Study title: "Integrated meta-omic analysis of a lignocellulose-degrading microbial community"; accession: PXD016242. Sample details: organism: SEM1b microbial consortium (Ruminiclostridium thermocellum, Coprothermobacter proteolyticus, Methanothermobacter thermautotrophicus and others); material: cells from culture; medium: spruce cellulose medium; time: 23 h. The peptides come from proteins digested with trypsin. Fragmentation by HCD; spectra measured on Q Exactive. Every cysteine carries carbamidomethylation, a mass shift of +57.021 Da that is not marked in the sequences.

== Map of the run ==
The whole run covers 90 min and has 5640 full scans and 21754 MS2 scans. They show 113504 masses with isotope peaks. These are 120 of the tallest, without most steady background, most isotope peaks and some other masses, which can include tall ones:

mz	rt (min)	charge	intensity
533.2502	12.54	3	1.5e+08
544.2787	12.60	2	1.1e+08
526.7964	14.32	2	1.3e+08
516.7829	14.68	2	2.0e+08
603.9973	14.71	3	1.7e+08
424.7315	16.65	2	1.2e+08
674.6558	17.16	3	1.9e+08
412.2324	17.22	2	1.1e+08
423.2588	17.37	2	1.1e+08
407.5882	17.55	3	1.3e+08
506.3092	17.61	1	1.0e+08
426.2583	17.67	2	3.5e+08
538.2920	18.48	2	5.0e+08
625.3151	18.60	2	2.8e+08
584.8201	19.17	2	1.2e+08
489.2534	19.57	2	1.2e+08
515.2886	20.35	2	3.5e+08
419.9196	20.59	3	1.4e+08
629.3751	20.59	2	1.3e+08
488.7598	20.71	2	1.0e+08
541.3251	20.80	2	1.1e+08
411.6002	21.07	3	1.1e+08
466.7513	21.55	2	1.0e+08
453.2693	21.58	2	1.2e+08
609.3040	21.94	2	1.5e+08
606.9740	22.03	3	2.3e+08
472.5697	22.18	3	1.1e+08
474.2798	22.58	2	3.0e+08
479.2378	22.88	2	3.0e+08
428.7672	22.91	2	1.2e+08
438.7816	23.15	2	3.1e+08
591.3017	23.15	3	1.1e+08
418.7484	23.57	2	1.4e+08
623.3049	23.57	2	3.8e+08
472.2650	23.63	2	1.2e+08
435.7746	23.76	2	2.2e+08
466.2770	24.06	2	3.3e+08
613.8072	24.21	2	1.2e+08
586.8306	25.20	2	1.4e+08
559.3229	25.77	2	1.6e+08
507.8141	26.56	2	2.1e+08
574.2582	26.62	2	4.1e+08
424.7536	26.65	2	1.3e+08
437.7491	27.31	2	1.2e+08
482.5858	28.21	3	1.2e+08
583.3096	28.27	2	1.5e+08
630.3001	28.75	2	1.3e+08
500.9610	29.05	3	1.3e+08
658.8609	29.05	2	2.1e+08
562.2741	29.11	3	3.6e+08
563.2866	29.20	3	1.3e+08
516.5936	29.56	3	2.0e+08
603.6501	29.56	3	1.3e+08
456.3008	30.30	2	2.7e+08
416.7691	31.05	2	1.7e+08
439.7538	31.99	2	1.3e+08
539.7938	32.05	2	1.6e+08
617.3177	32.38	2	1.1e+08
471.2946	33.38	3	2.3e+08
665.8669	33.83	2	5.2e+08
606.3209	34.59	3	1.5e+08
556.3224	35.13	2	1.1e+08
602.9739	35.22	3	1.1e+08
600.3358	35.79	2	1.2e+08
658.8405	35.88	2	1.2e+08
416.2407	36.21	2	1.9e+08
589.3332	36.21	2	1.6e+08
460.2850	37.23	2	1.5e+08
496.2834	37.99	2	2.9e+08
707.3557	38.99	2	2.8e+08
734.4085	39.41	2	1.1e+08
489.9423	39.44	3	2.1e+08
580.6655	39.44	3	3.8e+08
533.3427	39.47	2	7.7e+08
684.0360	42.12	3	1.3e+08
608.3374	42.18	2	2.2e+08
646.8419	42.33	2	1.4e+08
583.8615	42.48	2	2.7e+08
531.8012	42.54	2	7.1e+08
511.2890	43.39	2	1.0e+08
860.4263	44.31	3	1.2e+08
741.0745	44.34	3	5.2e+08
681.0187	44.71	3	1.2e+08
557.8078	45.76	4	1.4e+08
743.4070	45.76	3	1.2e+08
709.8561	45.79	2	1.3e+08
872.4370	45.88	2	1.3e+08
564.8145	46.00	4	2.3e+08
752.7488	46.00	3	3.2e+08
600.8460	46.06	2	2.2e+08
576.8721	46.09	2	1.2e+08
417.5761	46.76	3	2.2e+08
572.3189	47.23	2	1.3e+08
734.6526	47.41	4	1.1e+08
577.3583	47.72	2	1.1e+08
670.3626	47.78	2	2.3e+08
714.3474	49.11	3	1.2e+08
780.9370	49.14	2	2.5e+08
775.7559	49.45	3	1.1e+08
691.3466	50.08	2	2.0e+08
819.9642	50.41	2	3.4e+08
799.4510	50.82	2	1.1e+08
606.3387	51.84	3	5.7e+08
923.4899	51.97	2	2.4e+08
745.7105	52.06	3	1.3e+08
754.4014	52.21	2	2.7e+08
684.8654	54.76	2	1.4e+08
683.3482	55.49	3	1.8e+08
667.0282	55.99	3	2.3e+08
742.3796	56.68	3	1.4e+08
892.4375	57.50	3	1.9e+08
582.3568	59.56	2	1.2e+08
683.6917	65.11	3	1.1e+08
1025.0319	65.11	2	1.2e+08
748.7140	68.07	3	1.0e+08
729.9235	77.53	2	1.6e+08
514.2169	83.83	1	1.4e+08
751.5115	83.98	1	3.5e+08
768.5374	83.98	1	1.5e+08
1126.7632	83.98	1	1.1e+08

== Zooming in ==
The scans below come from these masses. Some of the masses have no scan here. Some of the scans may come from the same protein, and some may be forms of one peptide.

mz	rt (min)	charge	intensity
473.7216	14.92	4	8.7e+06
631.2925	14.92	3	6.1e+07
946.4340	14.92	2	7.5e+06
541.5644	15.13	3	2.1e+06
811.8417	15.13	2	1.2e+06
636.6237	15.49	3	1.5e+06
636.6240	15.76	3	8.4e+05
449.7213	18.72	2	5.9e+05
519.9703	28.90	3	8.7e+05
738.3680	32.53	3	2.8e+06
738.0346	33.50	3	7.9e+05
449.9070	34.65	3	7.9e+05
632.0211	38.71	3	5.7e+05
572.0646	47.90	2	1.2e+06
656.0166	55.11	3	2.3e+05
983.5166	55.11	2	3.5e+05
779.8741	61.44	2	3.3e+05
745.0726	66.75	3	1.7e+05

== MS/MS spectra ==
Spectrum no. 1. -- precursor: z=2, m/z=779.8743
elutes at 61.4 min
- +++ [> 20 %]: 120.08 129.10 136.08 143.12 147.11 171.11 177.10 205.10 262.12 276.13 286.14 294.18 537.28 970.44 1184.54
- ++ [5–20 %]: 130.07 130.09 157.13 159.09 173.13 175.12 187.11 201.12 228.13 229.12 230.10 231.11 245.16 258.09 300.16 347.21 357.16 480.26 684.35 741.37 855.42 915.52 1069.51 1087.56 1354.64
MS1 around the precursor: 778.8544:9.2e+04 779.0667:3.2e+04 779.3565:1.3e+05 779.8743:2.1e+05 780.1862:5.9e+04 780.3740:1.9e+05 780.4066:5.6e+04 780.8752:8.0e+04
Assignments: 147.11 [y1 +K], 294.18 [y2 +F], 480.26 [y3 +W], 537.28 [y4 +G], 684.35 [y5 +F], 741.37 [y6 +G], 855.42 [y7 +N], 970.44 [y8 +D], 1069.51 [y9 +V], 1184.54 [y10 +D], 1354.64 [y12 +GL], 205.10 [b2 +GF], 262.12 [b3 +G], 129.10 [y1-H2O], 130.09 [y1-NH3], 177.10 [a2], 143.12 [int(GL-CO)], 171.11 [int(GL)], 201.12 [int(LD-CO)], 229.12 [int(LD)], 286.14 [int(GLD)], 120.08 [immonium F], 159.09 [immonium W]
Best match: GFGLDVDNGFGWFK (confidence 99%)
Protein: CRISPR-associated RAMP protein Csx10 (Cthe_2053, A3DH31, Acetivibrio thermocellus)

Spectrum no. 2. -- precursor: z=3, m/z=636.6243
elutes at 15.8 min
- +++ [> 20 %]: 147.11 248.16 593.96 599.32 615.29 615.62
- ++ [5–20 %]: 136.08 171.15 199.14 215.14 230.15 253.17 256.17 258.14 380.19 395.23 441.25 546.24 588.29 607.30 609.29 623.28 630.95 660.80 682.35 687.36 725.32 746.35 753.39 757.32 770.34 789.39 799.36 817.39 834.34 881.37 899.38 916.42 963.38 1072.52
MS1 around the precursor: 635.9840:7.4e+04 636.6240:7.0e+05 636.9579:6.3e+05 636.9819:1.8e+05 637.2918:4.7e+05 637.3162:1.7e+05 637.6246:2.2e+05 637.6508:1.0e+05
Assignments: 147.11 [y1 +K], 248.16 [y2 +T], 834.34 [y6], 963.38 [y7 +E], 546.24 [y8^2 +K], 599.32 [b5], 746.35 [b6 +M(ox)], 817.39 [b7 +A], 881.37 [b14^2], 230.15 [y2-H2O], 253.17 [b2-NH3], 682.35 [b6-CH4SO], 753.39 [b7-CH4SO], 789.39 [a7], 615.29 [prec-CH4SO^3], 630.95 [prec-NH3^3], 136.08 [immonium Y], 615.62 [prec-CH4SO^3 M+1]
Best match: IRDVDM(ox)AKEMM(diox)EYTK (confidence 50%); or IRDVDM(ox)AKEM(diox)MEYTK (confidence 40%)
Protein: Flagellin (fla, L7VMT1, Thermoclostridium stercorarium)

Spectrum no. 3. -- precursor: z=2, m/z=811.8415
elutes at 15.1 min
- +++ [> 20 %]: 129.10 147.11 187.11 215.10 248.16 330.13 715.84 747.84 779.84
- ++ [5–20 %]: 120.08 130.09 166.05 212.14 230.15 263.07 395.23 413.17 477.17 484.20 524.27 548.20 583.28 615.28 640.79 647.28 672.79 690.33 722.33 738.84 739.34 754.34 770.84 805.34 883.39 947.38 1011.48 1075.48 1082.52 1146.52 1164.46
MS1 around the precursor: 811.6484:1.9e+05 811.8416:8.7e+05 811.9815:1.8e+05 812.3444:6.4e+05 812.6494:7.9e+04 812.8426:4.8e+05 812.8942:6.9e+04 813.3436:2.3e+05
Assignments: 147.11 [y1 +K], 248.16 [y2 +T], 947.38 [y7], 1075.48 [y8 +K], 1146.52 [y9 +A], 647.28 [y10^2 +M(ox)], 215.10 [b2 +DV], 330.13 [b3 +D], 477.17 [b4 +M(ox)], 548.20 [b5 +A], 805.34 [b7 +KE], 129.10 [y1-H2O], 130.09 [y1-NH3], 230.15 [y2-H2O], 754.34 [y6-CH4SO], 883.39 [y7-CH4SO], 1011.48 [y8-CH4SO], 1082.52 [y9-CH4SO], 615.28 [y10-CH4SO^2], 413.17 [b4-CH4SO], 484.20 [b5-CH4SO], 187.11 [a2], 779.84 [prec-CH4SO^2]
Best match: DVDM(ox)AKEMM(ox)EYTK (confidence 55%); or DVDM(ox)AKEM(ox)MEYTK (confidence 45%)
Protein: Flagellin (fla, L7VMT1, Thermoclostridium stercorarium)

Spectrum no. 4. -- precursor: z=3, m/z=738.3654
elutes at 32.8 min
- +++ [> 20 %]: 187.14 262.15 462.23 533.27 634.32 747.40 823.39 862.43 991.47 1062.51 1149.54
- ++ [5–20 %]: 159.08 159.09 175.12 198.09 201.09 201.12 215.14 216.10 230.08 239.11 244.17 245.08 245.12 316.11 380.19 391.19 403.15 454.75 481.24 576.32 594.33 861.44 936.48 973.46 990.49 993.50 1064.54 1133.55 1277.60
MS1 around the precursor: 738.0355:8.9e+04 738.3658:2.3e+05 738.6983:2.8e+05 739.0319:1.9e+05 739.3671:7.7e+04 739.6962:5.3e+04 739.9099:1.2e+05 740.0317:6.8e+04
Assignments: 175.12 [y1 +R], 262.15 [y2 +S], 391.19 [y3 +E], 462.23 [y4 +A], 533.27 [y5 +A], 634.32 [y6 +T], 747.40 [y7 +L], 862.43 [y8 +N(deam)], 991.47 [y9 +E], 1062.51 [y10 +A], 1149.54 [y11 +S], 1277.60 [y13 +GA], 380.19 [b3 +LEH], 481.24 [b4 +T], 594.33 [b5 +I], 823.39 [b7 +NN(deam)], 936.48 [b8 +L], 993.50 [b9 +G], 1064.54 [b10 +A], 245.12 [y2-NH3], 973.46 [y9-H2O], 576.32 [b5-H2O], 1133.55 [b11-H2O], 215.14 [a2], 159.08 [int(AS)], 198.09 [int(GAS-H2O)], 201.09 [int(AE)], 216.10 [int(GAS)], 230.08 [int(NN(deam))], 239.11 [int(HT)], 245.08 [int(EN(deam))], 316.11 [int(AEN(deam))], 403.15 [int(SAEN(deam))]
Best match: LEHTINN(deam)LGASAEN(deam)LTAAESR (confidence 60%); or LEHTIN(deam)NLGASAEN(deam)LTAAESR (confidence 40%)
Protein: Flagellin (fla, L7VMT1, Thermoclostridium stercorarium)

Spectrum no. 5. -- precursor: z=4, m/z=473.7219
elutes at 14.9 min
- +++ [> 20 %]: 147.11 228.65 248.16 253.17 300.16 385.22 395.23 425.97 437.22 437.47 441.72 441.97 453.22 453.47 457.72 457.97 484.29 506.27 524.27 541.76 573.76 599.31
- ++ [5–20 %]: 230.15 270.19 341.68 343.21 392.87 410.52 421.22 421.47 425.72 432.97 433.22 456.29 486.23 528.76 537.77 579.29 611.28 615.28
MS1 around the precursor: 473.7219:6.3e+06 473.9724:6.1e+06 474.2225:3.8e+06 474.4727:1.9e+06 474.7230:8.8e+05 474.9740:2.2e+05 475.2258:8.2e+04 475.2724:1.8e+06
Assignments: 147.11 [y1 +K], 248.16 [y2 +T], 573.76 [y9^2], 270.19 [b2 +IR], 385.22 [b3 +D], 484.29 [b4 +V], 599.31 [b5 +D], 300.16 [b5^2], 537.77 [b9^2], 611.28 [b10^2 +M(ox)], 230.15 [y2-H2O], 541.76 [y9-CH4SO^2], 253.17 [b2-NH3], 528.76 [b9-H2O^2], 456.29 [a4], 457.72 [prec-CH4SO^4], 486.23 [int(RDVD)], 457.97 [prec-CH4SO^4 M+1]
Best match: IRDVDM(ox)AKEM(ox)MEYTK (confidence 85%); or IRDVDM(ox)AKEMM(ox)EYTK (confidence 10%)
Protein: Flagellin (fla, L7VMT1, Thermoclostridium stercorarium)

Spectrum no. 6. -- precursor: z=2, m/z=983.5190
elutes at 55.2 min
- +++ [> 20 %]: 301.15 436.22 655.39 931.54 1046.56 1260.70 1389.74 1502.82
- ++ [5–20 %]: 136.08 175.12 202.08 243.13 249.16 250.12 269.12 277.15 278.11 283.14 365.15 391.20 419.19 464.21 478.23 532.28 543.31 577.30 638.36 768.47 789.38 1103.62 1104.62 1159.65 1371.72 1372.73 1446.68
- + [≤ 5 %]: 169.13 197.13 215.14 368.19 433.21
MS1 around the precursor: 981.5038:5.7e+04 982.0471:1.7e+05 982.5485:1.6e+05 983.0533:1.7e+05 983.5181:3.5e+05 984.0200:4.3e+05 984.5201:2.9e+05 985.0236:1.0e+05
Assignments: 175.12 [y1 +R], 655.39 [y6], 768.47 [y7 +I], 931.54 [y8 +Y], 1046.56 [y9 +D], 1159.65 [y10 +L], 1260.70 [y11 +T], 1389.74 [y12 +E], 1502.82 [y13 +I], 301.15 [b3 +VSN], 464.21 [b4 +Y], 577.30 [b5 +I], 638.36 [y6-NH3], 1371.72 [y12-H2O], 283.14 [b3-H2O], 789.38 [b7-H2O], 436.22 [a4], 197.13 [int(TL-H2O)], 202.08 [int(SN)], 215.14 [int(TL)], 243.13 [int(IE)], 249.16 [int(YI-CO)], 250.12 [int(NY-CO)], 269.12 [int(PGN)], 277.15 [int(YI)], 278.11 [int(NY)], 365.15 [int(SNY)], 368.19 [int(PGNV)], 391.20 [int(NYI)], 478.23 [int(SNYI)], 136.08 [immonium Y], 1372.73 [y12-H2O M+1]
Best match: VSNYIETLDYIPGNVLR (confidence 99%)
Protein: CRISPR-associated RAMP protein Csx10 (Cthe_2053, A3DH31, Acetivibrio thermocellus)

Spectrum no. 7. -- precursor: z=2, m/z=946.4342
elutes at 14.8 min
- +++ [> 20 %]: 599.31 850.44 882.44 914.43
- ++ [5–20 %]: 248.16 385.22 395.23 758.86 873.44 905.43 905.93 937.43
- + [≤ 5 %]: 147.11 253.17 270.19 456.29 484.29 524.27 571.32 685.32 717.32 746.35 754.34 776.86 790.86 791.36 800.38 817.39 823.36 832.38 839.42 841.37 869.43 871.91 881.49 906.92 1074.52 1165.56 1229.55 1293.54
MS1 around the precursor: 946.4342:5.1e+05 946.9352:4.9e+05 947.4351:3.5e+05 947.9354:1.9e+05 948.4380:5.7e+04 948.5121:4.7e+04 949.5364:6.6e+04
The same neutral mass as scan 5, in a different charge state and at about the same time. A modification may sit on another residue here, which would move the fragments between the two sites. The peaks in common include that scan's b2, b3, b4, b5, y1 and y2.
Assignments: 147.11 [y1 +K], 248.16 [y2 +T], 1293.54 [y10], 270.19 [b2 +IR], 385.22 [b3 +D], 484.29 [b4 +V], 599.31 [b5 +D], 746.35 [b6 +M(ox)], 817.39 [b7 +A], 1074.52 [b9 +KE], 754.34 [y6-CH4SO], 1229.55 [y10-CH4SO], 253.17 [b2-NH3], 881.49 [b8-CH4SO], 456.29 [a4], 571.32 [a5], 914.43 [prec-CH4SO^2], 937.43 [prec-H2O^2]
Best match: IRDVDM(ox)AKEMM(ox)EYTK (confidence 55%); or IRDVDM(ox)AKEM(ox)MEYTK (confidence 45%)
Protein: Flagellin (fla, L7VMT1, Thermoclostridium stercorarium)

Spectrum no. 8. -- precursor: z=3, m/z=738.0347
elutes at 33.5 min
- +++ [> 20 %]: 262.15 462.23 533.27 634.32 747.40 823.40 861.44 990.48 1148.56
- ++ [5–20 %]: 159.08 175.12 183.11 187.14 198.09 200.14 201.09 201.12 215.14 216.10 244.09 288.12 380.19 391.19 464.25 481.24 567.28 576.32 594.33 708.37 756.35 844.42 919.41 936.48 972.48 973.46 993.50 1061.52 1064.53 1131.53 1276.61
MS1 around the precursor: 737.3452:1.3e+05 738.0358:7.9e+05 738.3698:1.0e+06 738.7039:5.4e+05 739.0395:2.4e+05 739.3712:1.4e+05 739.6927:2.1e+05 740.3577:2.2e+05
Assignments: 175.12 [y1 +R], 262.15 [y2 +S], 391.19 [y3 +E], 462.23 [y4 +A], 533.27 [y5 +A], 634.32 [y6 +T], 747.40 [y7 +L], 861.44 [y8 +N], 990.48 [y9 +E], 1061.52 [y10 +A], 1148.56 [y11 +S], 1276.61 [y13 +GA], 380.19 [b3 +LEH], 481.24 [b4 +T], 594.33 [b5 +I], 708.37 [b6 +N], 823.40 [b7 +N(deam)], 936.48 [b8 +L], 993.50 [b9 +G], 1064.53 [b10 +A], 844.42 [y8-NH3], 972.48 [y9-H2O], 973.46 [y9-NH3], 1131.53 [y11-NH3], 567.28 [b11-H2O^2], 215.14 [a2], 159.08 [int(AS)], 198.09 [int(GAS-H2O)], 201.09 [int(AE)], 216.10 [int(GAS)], 244.09 [int(EN)], 288.12 [int(SAE)]
Best match: LEHTINN(deam)LGASAENLTAAESR (confidence 95%); or LEHTIN(deam)NLGASAENLTAAESR (confidence 5%)
Protein: Flagellin (fla, L7VMT1, Thermoclostridium stercorarium)

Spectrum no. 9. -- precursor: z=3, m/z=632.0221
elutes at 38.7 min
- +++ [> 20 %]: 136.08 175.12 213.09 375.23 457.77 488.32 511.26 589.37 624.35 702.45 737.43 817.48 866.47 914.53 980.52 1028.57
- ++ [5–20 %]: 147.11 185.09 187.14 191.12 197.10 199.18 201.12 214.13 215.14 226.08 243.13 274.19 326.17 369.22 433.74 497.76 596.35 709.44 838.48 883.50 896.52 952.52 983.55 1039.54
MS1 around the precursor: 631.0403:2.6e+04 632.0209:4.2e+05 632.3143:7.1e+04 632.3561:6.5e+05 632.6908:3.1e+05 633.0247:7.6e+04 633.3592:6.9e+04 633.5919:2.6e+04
Assignments: 175.12 [y1 +R], 274.19 [y2 +V], 375.23 [y3 +T], 488.32 [y4 +L], 589.37 [y5 +T], 702.45 [y6 +L], 817.48 [y7 +D], 914.53 [y8 +P], 457.77 [y8^2], 1028.57 [y9 +N], 214.13 [b2 +GR], 511.26 [b5 +PAE], 624.35 [b6 +I], 737.43 [b7 +L], 369.22 [b7^2], 866.47 [b8 +E], 433.74 [b8^2], 980.52 [b9 +N], 896.52 [y8-H2O], 197.10 [b2-NH3], 596.35 [a6], 709.44 [a7], 838.48 [a8], 952.52 [a9], 185.09 [int(PD-CO)], 187.14 [int(LT-CO)], 201.12 [int(TV)], 213.09 [int(PD)], 215.14 [int(LT)], 243.13 [int(EI)], 326.17 [int(PDL)]
Best match: GRPAEILENPDLTLTVR (confidence 50%); or GRPAEIIENPDLTLTVR (confidence 50%)
Protein: H(2):CoB-CoM heterodisulfide,ferredoxin reductase subunit A (hdrA, O27434, Methanothermobacter thermautotrophicus)

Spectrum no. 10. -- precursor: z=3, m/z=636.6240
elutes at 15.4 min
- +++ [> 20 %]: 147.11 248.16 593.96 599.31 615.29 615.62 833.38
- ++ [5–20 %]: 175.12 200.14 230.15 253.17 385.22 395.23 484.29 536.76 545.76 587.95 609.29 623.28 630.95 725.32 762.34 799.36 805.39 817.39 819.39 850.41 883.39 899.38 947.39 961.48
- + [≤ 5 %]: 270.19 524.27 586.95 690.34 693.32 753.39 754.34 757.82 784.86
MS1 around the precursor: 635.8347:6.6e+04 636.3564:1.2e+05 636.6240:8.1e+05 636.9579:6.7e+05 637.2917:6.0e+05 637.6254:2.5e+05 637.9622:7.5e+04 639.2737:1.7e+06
Compared with scan 5, this peptide measures about 15.99 Da heavier. Recurring here: scan 5's b2, b3, b4, b5, y1 and y2. Shifted by that mass, divided by the ion's charge: scan 5's b9^2 to 545.76.
Assignments: 147.11 [y1 +K], 248.16 [y2 +T], 947.39 [y7], 270.19 [b2 +IR], 385.22 [b3 +D], 484.29 [b4 +V], 599.31 [b5 +D], 762.34 [b6 +M(diox)], 833.38 [b7 +A], 961.48 [b8 +K], 545.76 [b9^2 +E], 230.15 [y2-H2O], 883.39 [y7-CH4SO], 253.17 [b2-NH3], 536.76 [b9-H2O^2], 805.39 [a7], 615.29 [prec-CH4SO^3], 630.95 [prec-NH3^3], 615.62 [prec-CH4SO^3 M+1]
Best match: IRDVDM(diox)AKEMM(ox)EYTK (confidence 50%); or IRDVDM(diox)AKEM(ox)MEYTK (confidence 40%)
Protein: Flagellin (fla, L7VMT1, Thermoclostridium stercorarium)

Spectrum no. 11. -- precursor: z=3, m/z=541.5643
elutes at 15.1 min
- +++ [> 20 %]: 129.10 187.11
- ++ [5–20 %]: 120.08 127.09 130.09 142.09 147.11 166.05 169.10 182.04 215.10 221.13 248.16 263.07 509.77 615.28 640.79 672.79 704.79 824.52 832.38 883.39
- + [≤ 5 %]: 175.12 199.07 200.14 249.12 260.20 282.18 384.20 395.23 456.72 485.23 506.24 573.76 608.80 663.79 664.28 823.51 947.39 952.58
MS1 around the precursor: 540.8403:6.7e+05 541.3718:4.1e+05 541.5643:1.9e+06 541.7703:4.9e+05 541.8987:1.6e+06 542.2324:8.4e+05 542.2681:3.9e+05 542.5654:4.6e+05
Assignments: 147.11 [y1 +K], 248.16 [y2 +T], 947.39 [y7], 573.76 [y9^2 +AK], 704.79 [y11^2 +DM(ox)], 215.10 [b2 +DV], 129.10 [y1-H2O], 130.09 [y1-NH3], 883.39 [y7-CH4SO], 672.79 [y11-CH4SO^2], 187.11 [a2], 200.14 [int(AK)], 263.07 [int(DM(ox))]
Best match: DVDM(ox)AKEMM(ox)EYTK (confidence 50%); or DVDM(ox)AKEM(ox)MEYTK (confidence 40%)
Protein: Flagellin (fla, L7VMT1, Thermoclostridium stercorarium)

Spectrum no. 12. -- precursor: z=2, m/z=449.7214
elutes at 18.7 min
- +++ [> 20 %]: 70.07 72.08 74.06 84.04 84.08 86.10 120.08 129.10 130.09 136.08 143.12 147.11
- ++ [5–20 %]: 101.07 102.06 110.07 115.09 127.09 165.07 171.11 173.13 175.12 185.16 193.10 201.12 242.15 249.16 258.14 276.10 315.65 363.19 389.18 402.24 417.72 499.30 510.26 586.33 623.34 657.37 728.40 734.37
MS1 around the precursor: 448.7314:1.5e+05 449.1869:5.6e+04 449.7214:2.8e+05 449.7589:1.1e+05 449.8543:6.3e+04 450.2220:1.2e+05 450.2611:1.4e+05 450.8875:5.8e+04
Assignments: 147.11 [y1 +K], 363.19 [y3 +SE], 510.26 [y4 +F], 623.34 [y5 +L], 276.10 [b2 +M(ox)Q], 389.18 [b3 +L], 129.10 [y1-H2O], 130.09 [y1-NH3], 258.14 [y2-H2O], 734.37 [y6-NH3], 417.72 [prec-CH4SO^2], 84.04 [immonium E-H2O], 84.08 [immonium K-NH3], 86.10 [immonium L/I], 101.07 [immonium Q], 102.06 [immonium E], 120.08 [immonium F]
Best match: M(ox)QLFSEK (confidence 99%)
Protein: CRISPR-associated RAMP protein Csx10 (Cthe_2053, A3DH31, Acetivibrio thermocellus)

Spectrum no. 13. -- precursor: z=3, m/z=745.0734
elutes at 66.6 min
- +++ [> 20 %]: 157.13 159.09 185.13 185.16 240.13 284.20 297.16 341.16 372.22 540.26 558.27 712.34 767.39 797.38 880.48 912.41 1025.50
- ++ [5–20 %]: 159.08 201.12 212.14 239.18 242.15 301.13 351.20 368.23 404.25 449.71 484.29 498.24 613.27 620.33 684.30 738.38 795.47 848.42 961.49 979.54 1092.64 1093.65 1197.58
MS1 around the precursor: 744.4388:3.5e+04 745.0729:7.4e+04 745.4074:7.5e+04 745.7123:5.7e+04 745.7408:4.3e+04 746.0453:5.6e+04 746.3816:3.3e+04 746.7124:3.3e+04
Assignments: 351.20 [y3 +GFK], 498.24 [y4 +M(ox)], 613.27 [y5 +D], 684.30 [y6 +A], 797.38 [y7 +L], 912.41 [y8 +D], 1025.50 [y9 +L], 1197.58 [y11 +TA], 185.13 [b2 +AL], 284.20 [b3 +V], 795.47 [b10], 848.42 [y8-CH4SO], 961.49 [y9-CH4SO], 540.26 [y10-NH3^2], 157.13 [a2], 242.15 [int(IQ)]
Best match: ALVIGGGVAGIQTALDLADM(ox)GFK (confidence 99%)
Protein: H(2):CoB-CoM heterodisulfide,ferredoxin reductase subunit A (hdrA, O27434, Methanothermobacter thermautotrophicus)

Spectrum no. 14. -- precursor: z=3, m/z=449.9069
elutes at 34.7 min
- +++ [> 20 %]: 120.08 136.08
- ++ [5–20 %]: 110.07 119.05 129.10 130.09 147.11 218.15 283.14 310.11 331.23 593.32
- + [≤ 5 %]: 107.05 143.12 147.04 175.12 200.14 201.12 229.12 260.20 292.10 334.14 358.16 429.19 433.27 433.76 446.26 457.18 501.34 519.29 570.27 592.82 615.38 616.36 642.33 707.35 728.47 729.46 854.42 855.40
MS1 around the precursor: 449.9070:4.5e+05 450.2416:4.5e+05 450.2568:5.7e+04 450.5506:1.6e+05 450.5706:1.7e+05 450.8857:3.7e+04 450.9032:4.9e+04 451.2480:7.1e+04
Assignments: 147.11 [y1 +K], 218.15 [y2 +A], 331.23 [y3 +L], 501.34 [y5 +GL], 615.38 [y6 +N], 728.47 [y7 +L], 433.27 [y8^2 +H], 519.29 [y10^2 +GD], 592.82 [y11^2 +F], 129.10 [y1-H2O], 130.09 [y1-NH3], 200.14 [y2-H2O], 201.12 [y2-NH3], 358.16 [b6-H2O^2], 283.14 [a2], 310.11 [int(GDH)], 457.18 [int(FGDH)], 110.07 [immonium H], 120.08 [immonium F], 136.08 [immonium Y]
Best match: YFGDHLNGLLAK (confidence 99%)
Protein: Carboxyl-terminal protease (Cthe_1857, A3DGJ9, Acetivibrio thermocellus)

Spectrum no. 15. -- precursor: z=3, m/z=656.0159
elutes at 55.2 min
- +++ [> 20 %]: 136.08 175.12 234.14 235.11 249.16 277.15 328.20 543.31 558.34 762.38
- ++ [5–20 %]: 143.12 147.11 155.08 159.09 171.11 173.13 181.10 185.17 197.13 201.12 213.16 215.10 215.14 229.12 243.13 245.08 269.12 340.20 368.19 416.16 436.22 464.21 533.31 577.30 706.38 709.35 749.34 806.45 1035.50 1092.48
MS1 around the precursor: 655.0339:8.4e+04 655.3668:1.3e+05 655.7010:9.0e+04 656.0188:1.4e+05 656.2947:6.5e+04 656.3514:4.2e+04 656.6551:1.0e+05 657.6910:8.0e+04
Same neutral mass as scan 6, at another charge and at about the same time. Recurring here: scan 6's b4, b5 and y1.
Assignments: 175.12 [y1 +R], 558.34 [y5], 328.20 [y6^2 +P], 464.21 [b4], 577.30 [b5 +I], 1035.50 [b9], 436.22 [a4], 269.12 [int(PGN)], 368.19 [int(PGNV)], 136.08 [immonium Y]
Best match: VSNYIETLDYIPGNVLR (confidence 90%)
Protein: CRISPR-associated RAMP protein Csx10 (Cthe_2053, A3DH31, Acetivibrio thermocellus)

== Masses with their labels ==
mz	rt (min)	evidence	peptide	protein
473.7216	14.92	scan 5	IRDVDM(ox)AKEM(ox)MEYTK (site uncertain)	fla
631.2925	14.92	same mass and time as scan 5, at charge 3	IRDVDM(ox)AKEM(ox)MEYTK (site uncertain)	fla
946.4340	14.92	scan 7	IRDVDM(ox)AKEMM(ox)EYTK (site uncertain)	fla
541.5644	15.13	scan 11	DVDM(ox)AKEMM(ox)EYTK (site uncertain)	fla
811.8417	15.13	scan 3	DVDM(ox)AKEMM(ox)EYTK (site uncertain)	fla
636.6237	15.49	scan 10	IRDVDM(diox)AKEMM(ox)EYTK (site uncertain)	fla
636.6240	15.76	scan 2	IRDVDM(ox)AKEMM(diox)EYTK (site uncertain)	fla
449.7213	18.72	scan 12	M(ox)QLFSEK	CRISPR-associated RAMP protein Csx10 (A3DH31)
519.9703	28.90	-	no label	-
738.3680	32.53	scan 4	LEHTINN(deam)LGASAEN(deam)LTAAESR (site uncertain)	fla
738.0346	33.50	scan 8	LEHTINN(deam)LGASAENLTAAESR (site uncertain)	fla
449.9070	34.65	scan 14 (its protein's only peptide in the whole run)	YFGDHLNGLLAK	Carboxyl-terminal protease (A3DGJ9) (rests on one peptide)
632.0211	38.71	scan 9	GRPAEILENPDLTLTVR (I or L uncertain)	hdrA
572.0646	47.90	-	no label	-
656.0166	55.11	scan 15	VSNYIETLDYIPGNVLR	CRISPR-associated RAMP protein Csx10 (A3DH31)
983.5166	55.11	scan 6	VSNYIETLDYIPGNVLR	CRISPR-associated RAMP protein Csx10 (A3DH31)
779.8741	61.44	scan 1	GFGLDVDNGFGWFK	CRISPR-associated RAMP protein Csx10 (A3DH31)
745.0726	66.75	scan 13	ALVIGGGVAGIQTALDLADM(ox)GFK	hdrA

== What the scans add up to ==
- Scans 1, 6, 12 and 15: 3 peptides of CRISPR-associated RAMP protein Csx10 (Cthe_2053, A3DH31, Acetivibrio thermocellus). These scans cover residues 31-47, 267-273 and 394-407 of its 415 residues.
- Scans 2, 3, 4, 5, 7, 8, 10 and 11: 3 peptides of Flagellin (fla, L7VMT1, Thermoclostridium stercorarium). These scans cover residues 352-387 of its 414 residues.
- Scans 9 and 13: 2 peptides of H(2):CoB-CoM heterodisulfide,ferredoxin reductase subunit A (hdrA, O27434, Methanothermobacter thermautotrophicus). These scans cover residues 155-177 and 464-480 of its 659 residues.